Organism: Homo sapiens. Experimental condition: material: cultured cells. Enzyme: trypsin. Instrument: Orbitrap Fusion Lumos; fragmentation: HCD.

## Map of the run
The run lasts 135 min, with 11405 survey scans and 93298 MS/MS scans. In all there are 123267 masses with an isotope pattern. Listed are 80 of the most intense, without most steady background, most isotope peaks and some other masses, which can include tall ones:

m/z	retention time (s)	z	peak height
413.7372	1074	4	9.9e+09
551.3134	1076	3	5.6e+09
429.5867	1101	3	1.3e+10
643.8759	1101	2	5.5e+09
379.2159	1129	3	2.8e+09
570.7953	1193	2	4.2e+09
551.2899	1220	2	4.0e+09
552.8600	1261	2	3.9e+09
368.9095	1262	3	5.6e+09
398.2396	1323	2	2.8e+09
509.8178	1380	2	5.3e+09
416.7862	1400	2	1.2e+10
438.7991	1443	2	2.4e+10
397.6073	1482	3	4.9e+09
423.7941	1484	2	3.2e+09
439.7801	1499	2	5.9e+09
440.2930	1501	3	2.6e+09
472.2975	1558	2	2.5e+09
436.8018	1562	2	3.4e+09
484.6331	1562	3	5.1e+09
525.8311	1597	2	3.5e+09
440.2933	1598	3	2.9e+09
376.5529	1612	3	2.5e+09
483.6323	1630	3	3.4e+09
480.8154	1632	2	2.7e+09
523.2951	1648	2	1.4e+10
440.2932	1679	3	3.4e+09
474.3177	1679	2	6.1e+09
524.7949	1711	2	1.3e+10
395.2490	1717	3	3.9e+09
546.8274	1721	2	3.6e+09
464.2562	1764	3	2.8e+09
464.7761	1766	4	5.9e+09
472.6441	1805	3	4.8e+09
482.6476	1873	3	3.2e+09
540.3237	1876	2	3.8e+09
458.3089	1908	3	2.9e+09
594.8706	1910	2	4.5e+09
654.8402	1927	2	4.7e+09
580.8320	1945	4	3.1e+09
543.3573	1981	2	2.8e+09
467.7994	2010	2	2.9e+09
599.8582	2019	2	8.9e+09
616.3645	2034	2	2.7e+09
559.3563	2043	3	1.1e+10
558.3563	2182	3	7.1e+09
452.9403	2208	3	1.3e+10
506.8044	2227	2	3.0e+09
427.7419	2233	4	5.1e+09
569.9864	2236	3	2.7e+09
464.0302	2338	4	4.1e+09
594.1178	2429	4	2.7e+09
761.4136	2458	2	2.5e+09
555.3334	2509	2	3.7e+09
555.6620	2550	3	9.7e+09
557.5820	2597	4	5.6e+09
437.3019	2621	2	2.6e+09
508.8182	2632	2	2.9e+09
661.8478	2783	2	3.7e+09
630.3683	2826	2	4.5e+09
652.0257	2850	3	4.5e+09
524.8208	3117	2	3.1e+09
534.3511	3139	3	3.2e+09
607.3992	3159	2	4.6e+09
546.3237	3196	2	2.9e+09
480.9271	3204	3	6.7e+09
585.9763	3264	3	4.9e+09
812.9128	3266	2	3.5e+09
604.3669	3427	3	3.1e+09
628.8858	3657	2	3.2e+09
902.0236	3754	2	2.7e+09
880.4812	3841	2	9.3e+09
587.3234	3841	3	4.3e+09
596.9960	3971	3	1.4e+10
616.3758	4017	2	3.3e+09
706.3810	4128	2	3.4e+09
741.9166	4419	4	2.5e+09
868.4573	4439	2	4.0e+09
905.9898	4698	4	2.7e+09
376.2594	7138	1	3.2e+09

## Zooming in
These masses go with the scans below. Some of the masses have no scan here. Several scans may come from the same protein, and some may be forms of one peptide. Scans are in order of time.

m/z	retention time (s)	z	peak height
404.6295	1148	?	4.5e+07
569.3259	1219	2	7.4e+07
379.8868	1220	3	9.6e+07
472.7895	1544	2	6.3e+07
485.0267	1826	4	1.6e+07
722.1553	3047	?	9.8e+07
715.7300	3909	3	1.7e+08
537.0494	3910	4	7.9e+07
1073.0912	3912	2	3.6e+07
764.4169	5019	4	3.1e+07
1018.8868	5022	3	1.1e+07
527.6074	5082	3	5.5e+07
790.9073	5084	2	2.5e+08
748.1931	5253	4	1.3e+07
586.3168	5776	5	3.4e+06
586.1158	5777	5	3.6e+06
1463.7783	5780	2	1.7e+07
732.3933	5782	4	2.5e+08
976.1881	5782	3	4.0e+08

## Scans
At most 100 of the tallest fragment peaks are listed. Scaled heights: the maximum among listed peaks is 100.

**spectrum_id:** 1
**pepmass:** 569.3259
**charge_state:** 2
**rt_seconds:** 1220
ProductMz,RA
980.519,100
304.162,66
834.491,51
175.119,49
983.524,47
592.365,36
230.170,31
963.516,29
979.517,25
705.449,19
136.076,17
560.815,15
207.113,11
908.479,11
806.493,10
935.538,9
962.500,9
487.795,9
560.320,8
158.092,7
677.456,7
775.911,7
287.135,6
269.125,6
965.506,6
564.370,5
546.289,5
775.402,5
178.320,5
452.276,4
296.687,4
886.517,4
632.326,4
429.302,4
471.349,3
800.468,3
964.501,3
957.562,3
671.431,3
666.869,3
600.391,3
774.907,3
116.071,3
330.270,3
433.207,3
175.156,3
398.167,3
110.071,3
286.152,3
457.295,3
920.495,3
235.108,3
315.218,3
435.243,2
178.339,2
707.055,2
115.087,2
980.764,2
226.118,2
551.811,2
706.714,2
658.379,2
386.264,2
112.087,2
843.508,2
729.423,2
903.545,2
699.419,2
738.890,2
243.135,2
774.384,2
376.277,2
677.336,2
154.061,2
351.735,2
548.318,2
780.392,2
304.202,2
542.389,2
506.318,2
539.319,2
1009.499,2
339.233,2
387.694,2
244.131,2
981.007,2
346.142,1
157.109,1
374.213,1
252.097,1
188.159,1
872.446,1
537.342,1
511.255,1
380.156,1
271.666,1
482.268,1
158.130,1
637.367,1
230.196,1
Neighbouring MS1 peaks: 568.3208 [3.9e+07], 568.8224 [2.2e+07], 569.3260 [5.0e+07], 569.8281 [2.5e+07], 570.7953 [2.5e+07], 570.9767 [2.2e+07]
ID: YAK(tmt)LEER
Match confidence: near certain
Interpreted peaks:
| m/z | ion |
|---|---|
| 175.119 | y1 |
| 304.162 | y2 |
| 433.207 | y3 |
| 546.289 | y4 |
| 903.545 | y5 |
| 452.276 | y5++ |
| 487.795 | y6++ |
| 235.108 | b2 |
| 592.365 | b3 |
| 705.449 | b4 |
| 834.491 | b5 |
| 482.268 | b6++ |
| 157.109 | y1-H2O |
| 158.092 | y1-NH3 |
| 286.152 | y2-H2O |
| 287.135 | y2-NH3 |
| 886.517 | y5-NH3 |
| 957.562 | y6-NH3 |
| 207.113 | a2 |
| 564.370 | a3 |
| 677.456 | a4 |
| 806.493 | a5 |
| 560.320 | precursor-H2O++ |
| 560.815 | precursor-NH3++ |
| 243.135 | int LE |
| 429.302 | int AK(tmt) |
| 471.349 | int K(tmt)L |
| 542.389 | int AK(tmt)L |
| 600.391 | int K(tmt)LE |
| 671.431 | int AK(tmt)LE |
| 112.087 | imm R-NH3 |
| 136.076 | imm Y |
| 230.170 | cleaved tag |

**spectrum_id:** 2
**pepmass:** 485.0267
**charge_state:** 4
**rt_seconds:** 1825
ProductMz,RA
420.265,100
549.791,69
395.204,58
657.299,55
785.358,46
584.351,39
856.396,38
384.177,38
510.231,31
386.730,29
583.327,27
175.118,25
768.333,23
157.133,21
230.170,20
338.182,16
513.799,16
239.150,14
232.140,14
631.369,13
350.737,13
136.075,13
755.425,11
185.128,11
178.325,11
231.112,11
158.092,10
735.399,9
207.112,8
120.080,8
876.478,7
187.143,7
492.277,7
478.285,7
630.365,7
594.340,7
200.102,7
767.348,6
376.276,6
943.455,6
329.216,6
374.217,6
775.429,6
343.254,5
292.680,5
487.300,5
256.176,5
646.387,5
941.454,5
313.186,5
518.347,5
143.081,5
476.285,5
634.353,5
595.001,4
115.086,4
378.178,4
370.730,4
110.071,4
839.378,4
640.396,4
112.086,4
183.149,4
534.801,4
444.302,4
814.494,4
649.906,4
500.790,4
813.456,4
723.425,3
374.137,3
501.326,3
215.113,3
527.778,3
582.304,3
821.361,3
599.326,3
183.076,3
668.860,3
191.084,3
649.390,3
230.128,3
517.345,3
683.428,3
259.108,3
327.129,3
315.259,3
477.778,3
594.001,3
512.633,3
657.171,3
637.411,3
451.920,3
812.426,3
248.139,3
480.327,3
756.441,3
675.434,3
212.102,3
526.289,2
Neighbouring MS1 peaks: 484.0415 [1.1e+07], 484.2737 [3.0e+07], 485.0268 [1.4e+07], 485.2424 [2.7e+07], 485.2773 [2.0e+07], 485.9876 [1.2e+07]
ID: (tmt)-LTGRDPNDVRPIQAR
Match confidence: near certain
Interpreted peaks:
| m/z | ion |
|---|---|
| 175.118 | y1 |
| 374.217 | y3 |
| 487.300 | y4 |
| 584.351 | y5 |
| 292.680 | y5++ |
| 370.730 | y6++ |
| 420.265 | y7++ |
| 477.778 | y8++ |
| 534.801 | y9++ |
| 583.327 | y10++ |
| 343.254 | b1 |
| 444.302 | b2 |
| 501.326 | b3 |
| 329.216 | b4++ |
| 386.730 | b5++ |
| 492.277 | b7++ |
| 549.791 | b8++ |
| 599.326 | b9++ |
| 451.920 | b10+++ |
| 158.092 | y1-NH3 |
| 723.425 | y6-NH3 |
| 526.289 | y9-NH3++ |
| 640.396 | b4-NH3 |
| 755.425 | b5-NH3 |
| 668.860 | b10-NH3++ |
| 315.259 | a1 |
| 313.186 | int IQA |
| 327.129 | int DPN |
| 582.304 | int PNDVR |
| 112.086 | imm R-NH3 |
| 230.170 | cleaved tag |

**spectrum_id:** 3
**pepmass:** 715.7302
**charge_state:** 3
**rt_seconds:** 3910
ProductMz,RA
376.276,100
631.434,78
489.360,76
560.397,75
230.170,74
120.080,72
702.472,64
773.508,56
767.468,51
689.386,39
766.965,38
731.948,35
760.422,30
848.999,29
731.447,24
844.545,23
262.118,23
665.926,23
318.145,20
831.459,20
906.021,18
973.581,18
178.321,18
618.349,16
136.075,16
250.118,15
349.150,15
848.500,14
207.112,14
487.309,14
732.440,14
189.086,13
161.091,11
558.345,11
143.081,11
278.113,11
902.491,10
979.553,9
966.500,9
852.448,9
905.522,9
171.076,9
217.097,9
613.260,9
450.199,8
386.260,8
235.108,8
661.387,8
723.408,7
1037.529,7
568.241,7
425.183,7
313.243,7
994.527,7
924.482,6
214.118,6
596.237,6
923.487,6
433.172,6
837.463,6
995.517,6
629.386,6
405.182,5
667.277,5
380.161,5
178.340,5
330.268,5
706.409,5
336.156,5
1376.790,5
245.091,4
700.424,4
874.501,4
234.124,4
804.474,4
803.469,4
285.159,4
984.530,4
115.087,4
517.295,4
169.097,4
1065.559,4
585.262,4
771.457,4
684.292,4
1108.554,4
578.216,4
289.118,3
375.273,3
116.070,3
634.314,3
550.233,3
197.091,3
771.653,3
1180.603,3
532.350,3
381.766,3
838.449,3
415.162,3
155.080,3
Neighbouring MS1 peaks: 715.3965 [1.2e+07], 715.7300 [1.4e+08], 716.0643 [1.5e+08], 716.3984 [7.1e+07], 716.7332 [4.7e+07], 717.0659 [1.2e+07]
ID: TSFNYAMK(tmt)EAAAAALK(tmt)
Match confidence: near certain
Interpreted peaks:
| m/z | ion |
|---|---|
| 376.276 | y1 |
| 489.360 | y2 |
| 560.397 | y3 |
| 631.434 | y4 |
| 702.472 | y5 |
| 773.508 | y6 |
| 844.545 | y7 |
| 973.581 | y8 |
| 665.926 | y9++ |
| 731.447 | y10++ |
| 766.965 | y11++ |
| 848.500 | y12++ |
| 905.522 | y13++ |
| 189.086 | b2 |
| 336.156 | b3 |
| 450.199 | b4 |
| 613.260 | b5 |
| 171.076 | b2-H2O |
| 318.145 | b3-H2O |
| 433.172 | b4-NH3 |
| 596.237 | b5-NH3 |
| 667.277 | b6-NH3 |
| 161.091 | a2 |
| 115.087 | int AA-CO |
| 143.081 | int AA |
| 207.112 | int SF-CO |
| 214.118 | int AAA |
| 217.097 | int SF-H2O |
| 234.124 | int FN-CO |
| 235.108 | int SF |
| 250.118 | int NY-CO |
| 262.118 | int FN |
| 278.113 | int NY |
| 349.150 | int SFN |
| 425.183 | int FNY |
| 487.309 | int K(tmt)E |
| 558.345 | int K(tmt)EA |
| 618.349 | int MK(tmt)E |
| 629.386 | int K(tmt)EAA |
| 689.386 | int AMK(tmt)E |
| 723.408 | int YAMK(tmt) |
| 120.080 | imm F |
| 136.075 | imm Y |
| 230.170 | cleaved tag |
| 731.948 | y10++ 13C |
| 767.468 | y11++ 13C |
| 848.999 | y12++ 13C |
| 906.021 | y13++ 13C |

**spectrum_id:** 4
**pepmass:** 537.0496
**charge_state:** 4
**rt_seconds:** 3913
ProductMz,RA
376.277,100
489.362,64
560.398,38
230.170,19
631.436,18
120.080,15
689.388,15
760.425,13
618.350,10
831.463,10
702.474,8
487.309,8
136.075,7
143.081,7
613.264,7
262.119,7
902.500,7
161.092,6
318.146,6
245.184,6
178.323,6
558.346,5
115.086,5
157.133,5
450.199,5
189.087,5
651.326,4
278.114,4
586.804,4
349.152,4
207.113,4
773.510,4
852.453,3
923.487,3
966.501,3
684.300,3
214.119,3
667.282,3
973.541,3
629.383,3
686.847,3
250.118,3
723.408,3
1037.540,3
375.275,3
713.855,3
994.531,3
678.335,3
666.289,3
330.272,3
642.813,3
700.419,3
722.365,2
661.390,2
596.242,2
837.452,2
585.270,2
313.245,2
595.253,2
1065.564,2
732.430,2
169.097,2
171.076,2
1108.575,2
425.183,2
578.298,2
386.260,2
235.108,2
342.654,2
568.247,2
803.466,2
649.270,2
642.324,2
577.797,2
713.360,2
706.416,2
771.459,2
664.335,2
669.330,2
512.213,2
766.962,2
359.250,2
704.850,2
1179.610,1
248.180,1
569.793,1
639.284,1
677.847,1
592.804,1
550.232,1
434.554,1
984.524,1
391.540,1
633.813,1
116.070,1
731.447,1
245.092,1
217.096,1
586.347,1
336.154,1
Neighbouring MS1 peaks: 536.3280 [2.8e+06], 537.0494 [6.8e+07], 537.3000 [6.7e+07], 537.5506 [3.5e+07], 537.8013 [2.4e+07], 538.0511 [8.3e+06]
The same neutral mass as scan 3, in a different charge state and at about the same time. Recurring here: that scan's y1, y2, y3, y4, y5, y6, y10++ and y11++.
ID: TSFNYAMK(tmt)EAAAAALK(tmt)
Match confidence: near certain
Interpreted peaks:
| m/z | ion |
|---|---|
| 376.277 | y1 |
| 489.362 | y2 |
| 245.184 | y2++ |
| 560.398 | y3 |
| 631.436 | y4 |
| 702.474 | y5 |
| 773.510 | y6 |
| 731.447 | y10++ |
| 766.962 | y11++ |
| 189.087 | b2 |
| 336.154 | b3 |
| 450.199 | b4 |
| 613.264 | b5 |
| 684.300 | b6 |
| 586.804 | b8++ |
| 651.326 | b9++ |
| 686.847 | b10++ |
| 722.365 | b11++ |
| 359.250 | y1-NH3 |
| 171.076 | b2-H2O |
| 318.146 | b3-H2O |
| 595.253 | b5-H2O |
| 596.242 | b5-NH3 |
| 666.289 | b6-H2O |
| 577.797 | b8-H2O++ |
| 642.324 | b9-H2O++ |
| 642.813 | b9-NH3++ |
| 678.335 | b10-NH3++ |
| 713.360 | b11-H2O++ |
| 713.855 | b11-NH3++ |
| 161.092 | a2 |
| 585.270 | a5 |
| 115.086 | int AA-CO |
| 143.081 | int AA |
| 207.113 | int SF-CO |
| 214.119 | int AAA |
| 217.096 | int SF-H2O |
| 235.108 | int SF |
| 250.118 | int NY-CO |
| 262.119 | int FN |
| 278.114 | int NY |
| 349.152 | int SFN |
| 425.183 | int FNY |
| 487.309 | int K(tmt)E |
| 512.213 | int SFNY |
| 558.346 | int K(tmt)EA |
| 618.350 | int MK(tmt)E |
| 629.383 | int K(tmt)EAA |
| 689.388 | int AMK(tmt)E |
| 723.408 | int YAMK(tmt) |
| 120.080 | imm F |
| 136.075 | imm Y |
| 230.170 | cleaved tag |
| 578.298 | b8-H2O++ 13C |

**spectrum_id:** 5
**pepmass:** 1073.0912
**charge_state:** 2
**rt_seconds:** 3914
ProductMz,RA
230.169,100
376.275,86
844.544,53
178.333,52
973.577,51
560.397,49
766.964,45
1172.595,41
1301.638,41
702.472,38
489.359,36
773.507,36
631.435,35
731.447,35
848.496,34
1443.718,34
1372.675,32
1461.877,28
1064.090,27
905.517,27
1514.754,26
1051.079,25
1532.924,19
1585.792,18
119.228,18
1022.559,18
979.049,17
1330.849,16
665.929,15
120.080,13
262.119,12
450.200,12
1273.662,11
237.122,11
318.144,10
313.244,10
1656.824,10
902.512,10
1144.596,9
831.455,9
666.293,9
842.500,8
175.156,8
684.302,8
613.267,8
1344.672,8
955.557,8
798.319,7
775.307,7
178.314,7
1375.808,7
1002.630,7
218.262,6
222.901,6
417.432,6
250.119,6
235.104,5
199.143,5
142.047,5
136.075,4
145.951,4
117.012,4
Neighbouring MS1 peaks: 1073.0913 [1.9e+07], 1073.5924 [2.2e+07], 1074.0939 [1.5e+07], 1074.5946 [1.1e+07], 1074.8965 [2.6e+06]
Same neutral mass as scan 3, in a different charge state and at about the same time. Shared peaks include scan 3's y6, y7, y8, y9++, y10++, y11++, y12++ and y13++.
ID: TSFNYAMK(tmt)EAAAAALK(tmt)
Match confidence: near certain
Interpreted peaks:
| m/z | ion |
|---|---|
| 376.275 | y1 |
| 489.359 | y2 |
| 560.397 | y3 |
| 631.435 | y4 |
| 702.472 | y5 |
| 773.507 | y6 |
| 844.544 | y7 |
| 973.577 | y8 |
| 1330.849 | y9 |
| 665.929 | y9++ |
| 1461.877 | y10 |
| 731.447 | y10++ |
| 1532.924 | y11 |
| 766.964 | y11++ |
| 848.496 | y12++ |
| 905.517 | y13++ |
| 979.049 | y14++ |
| 1022.559 | y15++ |
| 450.200 | b4 |
| 613.267 | b5 |
| 684.302 | b6 |
| 1172.595 | b8 |
| 1301.638 | b9 |
| 1372.675 | b10 |
| 1443.718 | b11 |
| 1514.754 | b12 |
| 1585.792 | b13 |
| 1656.824 | b14 |
| 318.144 | b3-H2O |
| 666.293 | b6-H2O |
| 798.319 | b7-NH3 |
| 1144.596 | a8 |
| 1344.672 | a10 |
| 1064.090 | precursor-H2O++ |
| 262.119 | int FN |
| 120.080 | imm F |
| 136.075 | imm Y |
| 230.169 | cleaved tag |

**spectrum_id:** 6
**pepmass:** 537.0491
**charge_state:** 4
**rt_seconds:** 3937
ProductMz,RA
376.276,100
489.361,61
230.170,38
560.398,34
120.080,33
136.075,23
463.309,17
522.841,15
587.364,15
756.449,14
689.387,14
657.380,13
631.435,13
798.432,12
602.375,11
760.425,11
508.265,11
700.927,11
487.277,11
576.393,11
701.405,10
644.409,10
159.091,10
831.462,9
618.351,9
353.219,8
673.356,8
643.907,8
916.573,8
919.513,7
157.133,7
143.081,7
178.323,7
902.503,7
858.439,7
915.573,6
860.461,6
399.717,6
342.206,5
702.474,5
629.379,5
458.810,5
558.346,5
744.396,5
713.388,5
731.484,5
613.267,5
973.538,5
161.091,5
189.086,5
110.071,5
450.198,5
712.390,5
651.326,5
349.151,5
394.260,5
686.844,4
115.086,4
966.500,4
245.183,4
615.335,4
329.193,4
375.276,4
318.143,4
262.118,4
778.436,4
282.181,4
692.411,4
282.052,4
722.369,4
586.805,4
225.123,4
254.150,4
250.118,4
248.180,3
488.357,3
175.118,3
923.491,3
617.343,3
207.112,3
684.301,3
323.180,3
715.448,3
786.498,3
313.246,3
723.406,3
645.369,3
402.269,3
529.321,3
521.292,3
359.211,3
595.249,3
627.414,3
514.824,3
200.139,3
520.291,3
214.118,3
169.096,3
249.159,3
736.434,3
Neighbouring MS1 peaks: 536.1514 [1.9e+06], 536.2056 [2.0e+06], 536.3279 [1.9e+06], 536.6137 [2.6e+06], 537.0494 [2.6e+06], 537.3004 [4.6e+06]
Same neutral mass as scan 5, at another charge and at about the same time. Recurring here: scan 5's b4, b5, b6, y1, y2, y3, y4 and y5.
ID: TSFNYAMK(tmt)EAAAAALK(tmt)
Match confidence: near certain
Interpreted peaks:
| m/z | ion |
|---|---|
| 376.276 | y1 |
| 489.361 | y2 |
| 245.183 | y2++ |
| 560.398 | y3 |
| 631.435 | y4 |
| 702.474 | y5 |
| 189.086 | b2 |
| 450.198 | b4 |
| 613.267 | b5 |
| 684.301 | b6 |
| 586.805 | b8++ |
| 651.326 | b9++ |
| 686.844 | b10++ |
| 722.369 | b11++ |
| 318.143 | b3-H2O |
| 595.249 | b5-H2O |
| 161.091 | a2 |
| 214.118 | int AAA |
| 349.151 | int SFN |
| 558.346 | int K(tmt)EA |
| 618.351 | int MK(tmt)E |
| 689.387 | int AMK(tmt)E |
| 723.406 | int YAMK(tmt) |
| 120.080 | imm F |
| 136.075 | imm Y |
| 230.170 | cleaved tag |

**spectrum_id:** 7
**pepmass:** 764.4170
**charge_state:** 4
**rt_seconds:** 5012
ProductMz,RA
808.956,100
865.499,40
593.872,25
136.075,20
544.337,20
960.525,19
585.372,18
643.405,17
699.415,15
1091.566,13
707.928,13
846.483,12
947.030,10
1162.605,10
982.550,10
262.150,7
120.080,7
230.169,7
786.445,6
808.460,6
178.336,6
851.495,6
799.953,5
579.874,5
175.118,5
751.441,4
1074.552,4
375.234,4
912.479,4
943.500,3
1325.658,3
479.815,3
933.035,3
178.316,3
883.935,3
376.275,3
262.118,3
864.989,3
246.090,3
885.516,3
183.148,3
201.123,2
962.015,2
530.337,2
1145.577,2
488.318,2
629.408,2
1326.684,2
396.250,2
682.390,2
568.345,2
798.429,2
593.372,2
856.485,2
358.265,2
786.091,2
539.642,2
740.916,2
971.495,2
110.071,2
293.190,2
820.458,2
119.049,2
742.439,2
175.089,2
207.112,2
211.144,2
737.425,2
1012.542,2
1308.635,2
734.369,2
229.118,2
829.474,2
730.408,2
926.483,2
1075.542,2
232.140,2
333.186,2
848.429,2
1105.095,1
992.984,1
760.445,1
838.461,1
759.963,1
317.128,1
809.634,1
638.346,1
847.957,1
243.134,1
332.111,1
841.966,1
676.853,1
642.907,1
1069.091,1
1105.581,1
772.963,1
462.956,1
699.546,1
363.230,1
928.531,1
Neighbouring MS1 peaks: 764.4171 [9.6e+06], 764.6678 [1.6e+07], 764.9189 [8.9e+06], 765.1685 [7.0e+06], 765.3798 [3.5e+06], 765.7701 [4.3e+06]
ID: (tmt)-KK(tmt)GWEVVESDLYAMNFNPIISR
Match confidence: very likely
Other contenders: K(tmt)K(tmt)GWEVVESDLYAMNFNPIISR [long shot]
Localization is not certain.
Interpreted peaks for the leading candidate:
| m/z | ion |
|---|---|
| 175.118 | y1 |
| 262.150 | y2 |
| 375.234 | y3 |
| 488.318 | y4 |
| 585.372 | y5 |
| 293.190 | y5++ |
| 699.415 | y6 |
| 846.483 | y7 |
| 960.525 | y8 |
| 1091.566 | y9 |
| 1162.605 | y10 |
| 1325.658 | y11 |
| 358.265 | b1 |
| 479.815 | b4++ |
| 544.337 | b5++ |
| 363.230 | b5+++ |
| 593.872 | b6++ |
| 396.250 | b6+++ |
| 643.405 | b7++ |
| 707.928 | b8++ |
| 751.441 | b9++ |
| 808.956 | b10++ |
| 539.642 | b10+++ |
| 865.499 | b11++ |
| 947.030 | b12++ |
| 982.550 | b13++ |
| 1105.095 | b15++ |
| 786.091 | b16+++ |
| 568.345 | y5-NH3 |
| 682.390 | y6-NH3 |
| 943.500 | y8-NH3 |
| 1145.577 | y10-NH3 |
| 1308.635 | y11-NH3 |
| 742.439 | b9-H2O++ |
| 799.953 | b10-H2O++ |
| 856.485 | b11-H2O++ |
| 183.148 | int PI-CO |
| 201.123 | int IS |
| 211.144 | int PI |
| 229.118 | int EV |
| 246.090 | int MN |
| 262.118 | int NF |
| 317.128 | int AMN |
| 332.111 | int ESD |
| 730.408 | int K(tmt)GWE |
| 120.080 | imm F |
| 136.075 | imm Y |
| 230.169 | cleaved tag |

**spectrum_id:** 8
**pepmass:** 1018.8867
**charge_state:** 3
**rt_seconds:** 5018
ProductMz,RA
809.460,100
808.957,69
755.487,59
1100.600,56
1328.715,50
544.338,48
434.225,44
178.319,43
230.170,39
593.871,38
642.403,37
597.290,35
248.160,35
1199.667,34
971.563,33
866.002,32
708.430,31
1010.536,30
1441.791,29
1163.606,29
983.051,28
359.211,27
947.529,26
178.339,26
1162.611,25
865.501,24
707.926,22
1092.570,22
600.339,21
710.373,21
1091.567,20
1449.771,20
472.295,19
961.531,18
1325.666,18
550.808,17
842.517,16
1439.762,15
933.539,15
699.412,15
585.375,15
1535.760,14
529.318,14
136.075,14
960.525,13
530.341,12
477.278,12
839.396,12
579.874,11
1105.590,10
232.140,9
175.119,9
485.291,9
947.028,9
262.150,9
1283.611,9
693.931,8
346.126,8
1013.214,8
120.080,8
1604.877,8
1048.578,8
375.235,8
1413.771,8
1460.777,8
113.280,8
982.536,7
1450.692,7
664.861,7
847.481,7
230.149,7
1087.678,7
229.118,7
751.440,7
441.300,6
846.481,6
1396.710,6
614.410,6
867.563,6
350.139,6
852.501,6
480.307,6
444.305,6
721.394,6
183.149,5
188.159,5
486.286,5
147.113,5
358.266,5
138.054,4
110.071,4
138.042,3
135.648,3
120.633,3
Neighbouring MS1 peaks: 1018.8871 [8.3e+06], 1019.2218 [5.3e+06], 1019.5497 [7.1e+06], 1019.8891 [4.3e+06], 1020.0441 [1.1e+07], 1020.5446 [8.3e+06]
The same neutral mass as scan 7, in a different charge state and at about the same time. Shared peaks include scan 7's y3, y5, y6, y7, y8, y9, y10 and y11.
ID: (tmt)-KK(tmt)GWEVVESDLYAMNFNPIISR
Match confidence: near certain
Interpreted peaks:
| m/z | ion |
|---|---|
| 175.119 | y1 |
| 262.150 | y2 |
| 375.235 | y3 |
| 585.375 | y5 |
| 699.412 | y6 |
| 846.481 | y7 |
| 960.525 | y8 |
| 1091.567 | y9 |
| 1162.611 | y10 |
| 1325.666 | y11 |
| 358.266 | b1 |
| 1087.678 | b5 |
| 544.338 | b5++ |
| 593.871 | b6++ |
| 707.926 | b8++ |
| 751.440 | b9++ |
| 808.957 | b10++ |
| 865.501 | b11++ |
| 947.028 | b12++ |
| 982.536 | b13++ |
| 1535.760 | y13-H2O |
| 1013.214 | precursor-NH3+++ |
| 120.080 | imm F |
| 136.075 | imm Y |
| 230.170 | cleaved tag |
| 708.430 | b8++ 13C |
| 809.460 | b10++ 13C |
| 847.481 | y7 13C |
| 866.002 | b11++ 13C |
| 1092.570 | y9 13C |
| 1163.606 | y10 13C |

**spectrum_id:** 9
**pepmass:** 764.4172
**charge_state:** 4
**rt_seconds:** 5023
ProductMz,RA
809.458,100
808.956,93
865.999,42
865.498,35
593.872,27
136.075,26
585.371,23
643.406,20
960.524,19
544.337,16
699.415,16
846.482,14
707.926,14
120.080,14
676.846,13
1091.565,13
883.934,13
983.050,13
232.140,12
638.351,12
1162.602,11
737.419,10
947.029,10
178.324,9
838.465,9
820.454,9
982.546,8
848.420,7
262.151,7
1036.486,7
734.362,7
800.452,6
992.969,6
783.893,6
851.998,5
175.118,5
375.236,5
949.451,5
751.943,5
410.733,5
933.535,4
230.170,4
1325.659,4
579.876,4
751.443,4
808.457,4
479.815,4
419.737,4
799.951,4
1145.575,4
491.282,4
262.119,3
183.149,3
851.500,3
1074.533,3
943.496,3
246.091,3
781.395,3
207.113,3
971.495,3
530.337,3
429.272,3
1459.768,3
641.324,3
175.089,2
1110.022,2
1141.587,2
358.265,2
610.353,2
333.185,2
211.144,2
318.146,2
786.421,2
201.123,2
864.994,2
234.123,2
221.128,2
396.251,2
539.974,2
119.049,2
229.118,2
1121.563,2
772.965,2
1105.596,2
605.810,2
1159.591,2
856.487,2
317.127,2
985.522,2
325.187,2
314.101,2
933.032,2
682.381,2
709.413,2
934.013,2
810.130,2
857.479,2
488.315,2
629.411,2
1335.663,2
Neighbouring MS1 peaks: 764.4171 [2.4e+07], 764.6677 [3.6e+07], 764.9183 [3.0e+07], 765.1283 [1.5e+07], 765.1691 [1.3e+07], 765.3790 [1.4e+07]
Same precursor as scan 7 and at about the same time. The peaks in common include scan 7's y4, y5, y6, y7, y8, y9, y10 and y11.
ID: (tmt)-KK(tmt)GWEVVESDLYAMNFNPIISR
Match confidence: very likely
Other contenders: K(tmt)K(tmt)GWEVVESDLYAMNFNPIISR [long shot]
Localization is not certain.
Interpreted peaks for the leading candidate:
| m/z | ion |
|---|---|
| 175.118 | y1 |
| 262.151 | y2 |
| 375.236 | y3 |
| 488.315 | y4 |
| 585.371 | y5 |
| 699.415 | y6 |
| 846.482 | y7 |
| 960.524 | y8 |
| 1091.565 | y9 |
| 1162.602 | y10 |
| 1325.659 | y11 |
| 358.265 | b1 |
| 479.815 | b4++ |
| 544.337 | b5++ |
| 593.872 | b6++ |
| 396.251 | b6+++ |
| 643.406 | b7++ |
| 429.272 | b7+++ |
| 707.926 | b8++ |
| 751.443 | b9++ |
| 808.956 | b10++ |
| 865.498 | b11++ |
| 947.029 | b12++ |
| 982.546 | b13++ |
| 682.381 | y6-NH3 |
| 943.496 | y8-NH3 |
| 1074.533 | y9-NH3 |
| 1145.575 | y10-NH3 |
| 799.951 | b10-H2O++ |
| 856.487 | b11-H2O++ |
| 183.149 | int PI-CO |
| 201.123 | int IS |
| 211.144 | int PI |
| 229.118 | int EV |
| 234.123 | int NF-CO |
| 246.091 | int MN |
| 262.119 | int NF |
| 317.127 | int AMN |
| 325.187 | int NPI |
| 120.080 | imm F |
| 136.075 | imm Y |
| 230.170 | cleaved tag |
| 751.943 | b9++ 13C |
| 800.452 | b10-H2O++ 13C |
| 809.458 | b10++ 13C |
| 865.999 | b11++ 13C |
| 983.050 | b13++ 13C |

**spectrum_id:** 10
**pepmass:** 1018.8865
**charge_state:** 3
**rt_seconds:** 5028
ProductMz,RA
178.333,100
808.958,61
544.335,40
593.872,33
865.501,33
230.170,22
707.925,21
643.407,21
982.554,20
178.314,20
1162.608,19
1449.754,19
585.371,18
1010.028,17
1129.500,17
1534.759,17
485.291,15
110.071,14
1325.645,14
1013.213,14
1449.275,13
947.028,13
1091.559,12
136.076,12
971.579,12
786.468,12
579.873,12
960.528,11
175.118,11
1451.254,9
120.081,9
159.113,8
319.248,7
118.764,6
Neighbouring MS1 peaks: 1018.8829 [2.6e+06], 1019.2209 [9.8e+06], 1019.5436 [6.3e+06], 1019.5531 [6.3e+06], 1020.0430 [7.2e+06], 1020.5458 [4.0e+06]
The same precursor as scan 8 and at about the same time. Shared peaks include that scan's b12++, b13++, y1, y5, y8, y9, y10 and y11.
ID: (tmt)-KK(tmt)GWEVVESDLYAMNFNPIISR
Match confidence: likely
Other contenders: K(tmt)K(tmt)GWEVVESDLYAMNFNPIISR [long shot]
Localization is not certain.
Interpreted peaks for the leading candidate:
| m/z | ion |
|---|---|
| 175.118 | y1 |
| 585.371 | y5 |
| 960.528 | y8 |
| 1091.559 | y9 |
| 1162.608 | y10 |
| 1325.645 | y11 |
| 544.335 | b5++ |
| 593.872 | b6++ |
| 643.407 | b7++ |
| 707.925 | b8++ |
| 808.958 | b10++ |
| 865.501 | b11++ |
| 947.028 | b12++ |
| 982.554 | b13++ |
| 1013.213 | precursor-NH3+++ |
| 120.081 | imm F |
| 136.076 | imm Y |
| 230.170 | cleaved tag |

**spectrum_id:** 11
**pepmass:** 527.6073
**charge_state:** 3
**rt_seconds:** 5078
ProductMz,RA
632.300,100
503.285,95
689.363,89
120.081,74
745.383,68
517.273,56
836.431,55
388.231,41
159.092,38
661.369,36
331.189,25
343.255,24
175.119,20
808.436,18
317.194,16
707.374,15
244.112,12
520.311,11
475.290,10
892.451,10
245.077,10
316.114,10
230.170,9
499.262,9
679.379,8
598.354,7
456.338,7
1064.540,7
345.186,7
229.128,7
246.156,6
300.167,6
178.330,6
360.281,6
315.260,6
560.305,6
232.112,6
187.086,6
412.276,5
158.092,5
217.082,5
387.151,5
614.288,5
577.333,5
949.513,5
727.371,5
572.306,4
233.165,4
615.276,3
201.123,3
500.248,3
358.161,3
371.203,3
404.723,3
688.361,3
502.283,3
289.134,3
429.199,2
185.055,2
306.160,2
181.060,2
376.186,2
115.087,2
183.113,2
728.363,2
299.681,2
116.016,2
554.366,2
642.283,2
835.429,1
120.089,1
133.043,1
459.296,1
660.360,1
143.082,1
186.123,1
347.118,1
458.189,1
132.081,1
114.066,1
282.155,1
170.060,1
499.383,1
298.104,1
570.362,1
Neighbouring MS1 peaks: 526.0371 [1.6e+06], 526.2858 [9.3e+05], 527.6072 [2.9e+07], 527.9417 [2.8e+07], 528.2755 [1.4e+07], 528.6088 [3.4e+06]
ID: (tmt)-LC(cam)WFLDEAAAR
Match confidence: near certain
Interpreted peaks:
| m/z | ion |
|---|---|
| 175.119 | y1 |
| 246.156 | y2 |
| 317.194 | y3 |
| 388.231 | y4 |
| 517.273 | y5 |
| 632.300 | y6 |
| 745.383 | y7 |
| 892.451 | y8 |
| 343.255 | b1 |
| 503.285 | b2 |
| 689.363 | b3 |
| 836.431 | b4 |
| 949.513 | b5 |
| 1064.540 | b6 |
| 158.092 | y1-NH3 |
| 229.128 | y2-NH3 |
| 300.167 | y3-NH3 |
| 371.203 | y4-NH3 |
| 499.262 | y5-H2O |
| 500.248 | y5-NH3 |
| 614.288 | y6-H2O |
| 615.276 | y6-NH3 |
| 727.371 | y7-H2O |
| 728.363 | y7-NH3 |
| 315.260 | a1 |
| 475.290 | a2 |
| 661.369 | a3 |
| 808.436 | a4 |
| 115.087 | int AA-CO |
| 143.082 | int AA |
| 217.082 | int DE-CO |
| 245.077 | int DE |
| 298.104 | int DEA-H2O |
| 316.114 | int DEA |
| 347.118 | int C(cam)W |
| 358.161 | int LDE |
| 376.186 | int FLD |
| 387.151 | int DEAA |
| 429.199 | int LDEA |
| 120.081 | imm F |
| 133.043 | imm C(cam) |
| 159.092 | imm W |
| 230.170 | cleaved tag |

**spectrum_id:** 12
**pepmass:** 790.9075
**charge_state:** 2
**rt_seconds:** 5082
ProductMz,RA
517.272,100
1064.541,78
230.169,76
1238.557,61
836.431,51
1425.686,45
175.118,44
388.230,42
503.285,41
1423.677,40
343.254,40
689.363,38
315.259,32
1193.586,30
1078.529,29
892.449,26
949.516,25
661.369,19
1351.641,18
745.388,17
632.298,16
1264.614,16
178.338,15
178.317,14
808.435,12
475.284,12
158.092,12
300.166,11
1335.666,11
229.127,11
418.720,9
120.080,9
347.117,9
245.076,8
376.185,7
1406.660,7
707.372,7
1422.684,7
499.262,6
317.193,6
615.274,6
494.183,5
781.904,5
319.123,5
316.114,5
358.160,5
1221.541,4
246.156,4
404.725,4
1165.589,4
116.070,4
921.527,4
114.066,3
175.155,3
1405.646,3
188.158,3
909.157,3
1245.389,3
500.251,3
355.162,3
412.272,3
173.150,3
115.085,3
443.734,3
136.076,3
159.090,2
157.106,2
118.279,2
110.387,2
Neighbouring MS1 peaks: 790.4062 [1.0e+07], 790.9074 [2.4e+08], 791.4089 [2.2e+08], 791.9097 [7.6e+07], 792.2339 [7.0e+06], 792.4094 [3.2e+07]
Same neutral mass as scan 11, at another charge and at about the same time. Recurring here: that scan's y1, y2, y3, y4, y5, y6, y7 and y8.
ID: (tmt)-LC(cam)WFLDEAAAR
Match confidence: near certain
Interpreted peaks:
| m/z | ion |
|---|---|
| 175.118 | y1 |
| 246.156 | y2 |
| 317.193 | y3 |
| 388.230 | y4 |
| 517.272 | y5 |
| 632.298 | y6 |
| 745.388 | y7 |
| 892.449 | y8 |
| 1078.529 | y9 |
| 1238.557 | y10 |
| 343.254 | b1 |
| 503.285 | b2 |
| 689.363 | b3 |
| 836.431 | b4 |
| 949.516 | b5 |
| 1064.541 | b6 |
| 1193.586 | b7 |
| 1264.614 | b8 |
| 1335.666 | b9 |
| 158.092 | y1-NH3 |
| 229.127 | y2-NH3 |
| 300.166 | y3-NH3 |
| 499.262 | y5-H2O |
| 500.251 | y5-NH3 |
| 615.274 | y6-NH3 |
| 1221.541 | y10-NH3 |
| 315.259 | a1 |
| 475.284 | a2 |
| 661.369 | a3 |
| 808.435 | a4 |
| 1165.589 | a7 |
| 781.904 | precursor-H2O++ |
| 245.076 | int DE |
| 316.114 | int DEA |
| 319.123 | int C(cam)W-CO |
| 347.117 | int C(cam)W |
| 358.160 | int LDE |
| 376.185 | int FLD |
| 494.183 | int C(cam)WF |
| 120.080 | imm F |
| 159.090 | imm W |
| 230.169 | cleaved tag |

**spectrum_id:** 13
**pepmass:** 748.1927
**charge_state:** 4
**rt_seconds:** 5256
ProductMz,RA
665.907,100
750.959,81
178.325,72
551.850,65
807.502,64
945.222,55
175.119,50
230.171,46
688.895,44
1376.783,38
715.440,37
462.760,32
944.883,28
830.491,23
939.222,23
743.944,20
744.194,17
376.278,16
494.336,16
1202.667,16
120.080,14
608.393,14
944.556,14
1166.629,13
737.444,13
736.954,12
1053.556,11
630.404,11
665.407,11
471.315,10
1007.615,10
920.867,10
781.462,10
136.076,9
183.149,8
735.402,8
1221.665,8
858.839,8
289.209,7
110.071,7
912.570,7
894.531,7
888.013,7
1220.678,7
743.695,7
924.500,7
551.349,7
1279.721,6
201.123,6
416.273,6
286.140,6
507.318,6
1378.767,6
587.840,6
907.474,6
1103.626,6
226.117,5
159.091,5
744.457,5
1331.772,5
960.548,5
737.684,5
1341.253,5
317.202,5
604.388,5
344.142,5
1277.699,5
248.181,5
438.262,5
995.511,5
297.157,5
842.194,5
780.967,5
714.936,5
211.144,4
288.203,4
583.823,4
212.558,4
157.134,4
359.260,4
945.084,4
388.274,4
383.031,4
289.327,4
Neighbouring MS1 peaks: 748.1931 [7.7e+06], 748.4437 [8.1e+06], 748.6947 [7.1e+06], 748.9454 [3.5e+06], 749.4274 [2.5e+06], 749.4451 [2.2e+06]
ID: (tmt)-SVTLK(tmt)DLDVALPIIENYK(tmt)DR
Match confidence: near certain
Interpreted peaks:
| m/z | ion |
|---|---|
| 175.119 | y1 |
| 462.760 | y5++ |
| 1053.556 | y6 |
| 1166.629 | y7 |
| 583.823 | y7++ |
| 1279.721 | y8 |
| 1376.783 | y9 |
| 688.895 | y9++ |
| 830.491 | y12++ |
| 858.839 | y18+++ |
| 317.202 | b1 |
| 416.273 | b2 |
| 630.404 | b4 |
| 494.336 | b5++ |
| 551.850 | b6++ |
| 608.393 | b7++ |
| 665.907 | b8++ |
| 715.440 | b9++ |
| 750.959 | b10++ |
| 807.502 | b11++ |
| 912.570 | b13++ |
| 939.222 | b19+++ |
| 289.209 | a1 |
| 388.274 | a2 |
| 743.695 | precursor-H2O++++ |
| 743.944 | precursor-NH3++++ |
| 183.149 | int LP-CO |
| 201.123 | int VT |
| 211.144 | int LP |
| 286.140 | int DVA |
| 136.076 | imm Y |
| 230.171 | cleaved tag |
| 744.194 | precursor-NH3++++ 13C |

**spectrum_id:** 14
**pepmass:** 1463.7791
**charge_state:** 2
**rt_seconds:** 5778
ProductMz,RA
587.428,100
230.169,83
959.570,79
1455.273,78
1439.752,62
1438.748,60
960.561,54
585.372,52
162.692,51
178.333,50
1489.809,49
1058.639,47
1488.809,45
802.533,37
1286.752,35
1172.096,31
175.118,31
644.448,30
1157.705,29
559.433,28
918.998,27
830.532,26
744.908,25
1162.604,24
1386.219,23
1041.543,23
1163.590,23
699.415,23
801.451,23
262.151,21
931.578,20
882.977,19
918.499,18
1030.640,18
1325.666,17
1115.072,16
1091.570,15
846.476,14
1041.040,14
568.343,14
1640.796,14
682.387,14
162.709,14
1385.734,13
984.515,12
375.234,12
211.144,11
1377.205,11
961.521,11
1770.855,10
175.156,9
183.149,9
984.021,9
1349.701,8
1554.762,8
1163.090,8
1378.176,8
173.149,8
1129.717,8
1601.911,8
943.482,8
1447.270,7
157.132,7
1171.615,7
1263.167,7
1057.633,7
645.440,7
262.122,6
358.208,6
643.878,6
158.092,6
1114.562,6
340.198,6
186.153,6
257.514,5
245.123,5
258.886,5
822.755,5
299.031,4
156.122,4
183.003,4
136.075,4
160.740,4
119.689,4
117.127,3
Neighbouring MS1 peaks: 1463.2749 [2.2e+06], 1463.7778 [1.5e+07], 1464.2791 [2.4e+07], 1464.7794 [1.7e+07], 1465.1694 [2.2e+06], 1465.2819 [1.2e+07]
Against scan 8, the neutral mass is about 128.09 Da lighter. Shared peaks include scan 8's y2, y3, y5, y6, y7, y9, y10 and y11. Shifted by that mass, divided by the ion's charge: scan 8's b5 to 959.570 (b4 here), b11++ to 801.451 (b10++ here), b12++ to 882.977 (b11++ here), b13++ to 918.499 (b12++ here).
ID: (tmt)-K(tmt)GWEVVESDLYAMNFNPIISR
Match confidence: near certain
Interpreted peaks:
| m/z | ion |
|---|---|
| 175.118 | y1 |
| 262.151 | y2 |
| 375.234 | y3 |
| 585.372 | y5 |
| 699.415 | y6 |
| 846.476 | y7 |
| 1091.570 | y9 |
| 1162.604 | y10 |
| 1325.666 | y11 |
| 1438.748 | y12 |
| 1640.796 | y14 |
| 587.428 | b1 |
| 644.448 | b2 |
| 830.532 | b3 |
| 959.570 | b4 |
| 1058.639 | b5 |
| 1157.705 | b6 |
| 1286.752 | b7 |
| 1488.809 | b9 |
| 1601.911 | b10 |
| 801.451 | b10++ |
| 882.977 | b11++ |
| 918.499 | b12++ |
| 984.021 | b13++ |
| 1041.040 | b14++ |
| 1114.562 | b15++ |
| 158.092 | y1-NH3 |
| 245.123 | y2-NH3 |
| 358.208 | y3-NH3 |
| 568.343 | y5-NH3 |
| 682.387 | y6-NH3 |
| 1163.090 | b16-NH3++ |
| 559.433 | a1 |
| 802.533 | a3 |
| 931.578 | a4 |
| 1030.640 | a5 |
| 1129.717 | a6 |
| 1455.273 | precursor-NH3++ |
| 183.149 | int PI-CO |
| 211.144 | int PI |
| 136.075 | imm Y |
| 230.169 | cleaved tag |
| 918.998 | b12++ 13C |
| 984.515 | b13++ 13C |
| 1041.543 | b14++ 13C |
| 1439.752 | y12 13C |
| 1489.809 | b9 13C |

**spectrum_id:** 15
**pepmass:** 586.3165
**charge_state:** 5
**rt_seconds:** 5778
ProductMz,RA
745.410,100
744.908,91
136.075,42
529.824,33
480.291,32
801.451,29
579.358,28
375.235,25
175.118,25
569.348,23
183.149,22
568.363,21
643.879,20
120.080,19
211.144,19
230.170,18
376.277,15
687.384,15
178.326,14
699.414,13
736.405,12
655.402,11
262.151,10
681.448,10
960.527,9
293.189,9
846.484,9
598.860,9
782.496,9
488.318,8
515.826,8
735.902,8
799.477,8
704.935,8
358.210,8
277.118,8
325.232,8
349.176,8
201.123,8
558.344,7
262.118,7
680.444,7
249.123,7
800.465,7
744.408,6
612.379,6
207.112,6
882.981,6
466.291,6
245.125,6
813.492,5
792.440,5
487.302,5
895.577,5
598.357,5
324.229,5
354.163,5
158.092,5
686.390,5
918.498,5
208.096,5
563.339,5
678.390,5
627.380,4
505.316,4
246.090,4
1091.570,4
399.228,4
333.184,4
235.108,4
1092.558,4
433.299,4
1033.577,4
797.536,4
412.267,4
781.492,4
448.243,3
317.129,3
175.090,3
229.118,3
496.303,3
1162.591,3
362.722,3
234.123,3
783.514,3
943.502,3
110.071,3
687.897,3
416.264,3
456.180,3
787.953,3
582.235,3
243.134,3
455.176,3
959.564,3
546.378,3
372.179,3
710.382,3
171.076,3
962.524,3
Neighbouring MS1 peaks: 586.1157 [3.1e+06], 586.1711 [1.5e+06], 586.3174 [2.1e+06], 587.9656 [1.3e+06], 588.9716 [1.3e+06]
ID: (tmt)-K(tmt)GWEVVESDLYAMNFNPIISR via the M+1 peak
Match confidence: near certain
Interpreted peaks:
| m/z | ion |
|---|---|
| 175.118 | y1 |
| 262.151 | y2 |
| 375.235 | y3 |
| 488.318 | y4 |
| 293.189 | y5++ |
| 699.414 | y6 |
| 846.484 | y7 |
| 960.527 | y8 |
| 1091.570 | y9 |
| 959.564 | b4 |
| 480.291 | b4++ |
| 529.824 | b5++ |
| 579.358 | b6++ |
| 643.879 | b7++ |
| 744.908 | b9++ |
| 801.451 | b10++ |
| 882.981 | b11++ |
| 918.498 | b12++ |
| 158.092 | y1-NH3 |
| 245.125 | y2-NH3 |
| 358.210 | y3-NH3 |
| 943.502 | y8-NH3 |
| 678.390 | b8-H2O++ |
| 735.902 | b9-H2O++ |
| 792.440 | b10-H2O++ |
| 183.149 | int PI-CO |
| 201.123 | int IS |
| 207.112 | int YA-CO |
| 211.144 | int PI |
| 229.118 | int EV |
| 234.123 | int NF-CO |
| 235.108 | int YA |
| 246.090 | int MN |
| 262.118 | int NF |
| 317.129 | int AMN |
| 324.229 | int PII |
| 120.080 | imm F |
| 136.075 | imm Y |
| 230.170 | cleaved tag |
| 736.405 | b9-H2O++ 13C |
| 745.410 | b9++ 13C |

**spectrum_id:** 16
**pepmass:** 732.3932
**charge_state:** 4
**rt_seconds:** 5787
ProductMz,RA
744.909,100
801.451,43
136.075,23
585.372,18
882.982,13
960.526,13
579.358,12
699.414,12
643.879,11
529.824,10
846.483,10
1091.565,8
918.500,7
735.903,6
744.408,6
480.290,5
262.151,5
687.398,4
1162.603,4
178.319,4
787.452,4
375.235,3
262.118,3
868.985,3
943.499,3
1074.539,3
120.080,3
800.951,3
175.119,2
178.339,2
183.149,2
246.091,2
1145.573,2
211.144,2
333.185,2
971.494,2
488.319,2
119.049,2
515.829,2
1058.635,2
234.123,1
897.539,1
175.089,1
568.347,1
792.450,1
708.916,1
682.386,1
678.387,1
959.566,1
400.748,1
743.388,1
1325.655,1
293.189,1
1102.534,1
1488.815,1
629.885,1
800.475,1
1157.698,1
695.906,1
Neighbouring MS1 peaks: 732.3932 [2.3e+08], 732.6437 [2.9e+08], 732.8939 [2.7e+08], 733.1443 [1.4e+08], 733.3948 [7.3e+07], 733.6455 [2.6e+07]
The same neutral mass as scan 14, in a different charge state and at about the same time. Shared peaks include scan 14's y2, y3, y5, y6, y7, y9, y10 and y11.
ID: (tmt)-K(tmt)GWEVVESDLYAMNFNPIISR
Match confidence: near certain
Interpreted peaks:
| m/z | ion |
|---|---|
| 175.119 | y1 |
| 262.151 | y2 |
| 375.235 | y3 |
| 488.319 | y4 |
| 585.372 | y5 |
| 293.189 | y5++ |
| 699.414 | y6 |
| 846.483 | y7 |
| 960.526 | y8 |
| 1091.565 | y9 |
| 1162.603 | y10 |
| 1325.655 | y11 |
| 959.566 | b4 |
| 480.290 | b4++ |
| 1058.635 | b5 |
| 529.824 | b5++ |
| 1157.698 | b6 |
| 579.358 | b6++ |
| 643.879 | b7++ |
| 687.398 | b8++ |
| 1488.815 | b9 |
| 744.909 | b9++ |
| 801.451 | b10++ |
| 882.982 | b11++ |
| 918.500 | b12++ |
| 568.347 | y5-NH3 |
| 682.386 | y6-NH3 |
| 943.499 | y8-NH3 |
| 1074.539 | y9-NH3 |
| 1145.573 | y10-NH3 |
| 678.387 | b8-H2O++ |
| 735.903 | b9-H2O++ |
| 792.450 | b10-H2O++ |
| 183.149 | int PI-CO |
| 211.144 | int PI |
| 234.123 | int NF-CO |
| 246.091 | int MN |
| 262.118 | int NF |
| 120.080 | imm F |
| 136.075 | imm Y |

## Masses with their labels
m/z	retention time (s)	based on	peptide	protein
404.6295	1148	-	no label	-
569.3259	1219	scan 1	YAK(tmt)LEER	ZRANB2
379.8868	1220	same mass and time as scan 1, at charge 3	YAK(tmt)LEER	ZRANB2
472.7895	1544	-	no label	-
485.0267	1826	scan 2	(tmt)-LTGRDPNDVRPIQAR	PNN
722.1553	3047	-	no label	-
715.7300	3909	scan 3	TSFNYAMK(tmt)EAAAAALK(tmt)	NQO1
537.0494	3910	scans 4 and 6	TSFNYAMK(tmt)EAAAAALK(tmt)	NQO1
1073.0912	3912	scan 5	TSFNYAMK(tmt)EAAAAALK(tmt)	NQO1
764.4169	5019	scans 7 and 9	(tmt)-KK(tmt)GWEVVESDLYAMNFNPIISR (site uncertain)	NQO1
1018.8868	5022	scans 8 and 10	(tmt)-KK(tmt)GWEVVESDLYAMNFNPIISR	NQO1
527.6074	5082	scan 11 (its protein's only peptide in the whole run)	(tmt)-LC(cam)WFLDEAAAR	PGLS (rests on one peptide)
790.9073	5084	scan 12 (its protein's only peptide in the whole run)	(tmt)-LC(cam)WFLDEAAAR	PGLS (rests on one peptide)
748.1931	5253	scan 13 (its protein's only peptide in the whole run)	(tmt)-SVTLK(tmt)DLDVALPIIENYK(tmt)DR	TATDN3 (rests on one peptide)
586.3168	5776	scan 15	(tmt)-K(tmt)GWEVVESDLYAMNFNPIISR via the M+1 peak	NQO1
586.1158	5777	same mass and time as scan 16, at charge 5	(tmt)-K(tmt)GWEVVESDLYAMNFNPIISR	NQO1
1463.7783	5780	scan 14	(tmt)-K(tmt)GWEVVESDLYAMNFNPIISR	NQO1
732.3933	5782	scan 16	(tmt)-K(tmt)GWEVVESDLYAMNFNPIISR	NQO1
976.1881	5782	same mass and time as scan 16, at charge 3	(tmt)-K(tmt)GWEVVESDLYAMNFNPIISR	NQO1

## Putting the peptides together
- Scans 3, 4, 5, 6, 7, 8, 9, 10, 14, 15 and 16: 3 peptides of NAD(P)H dehydrogenase [quinone] 1 (NQO1, P15559). These scans cover residues 16-53 of its 274 residues.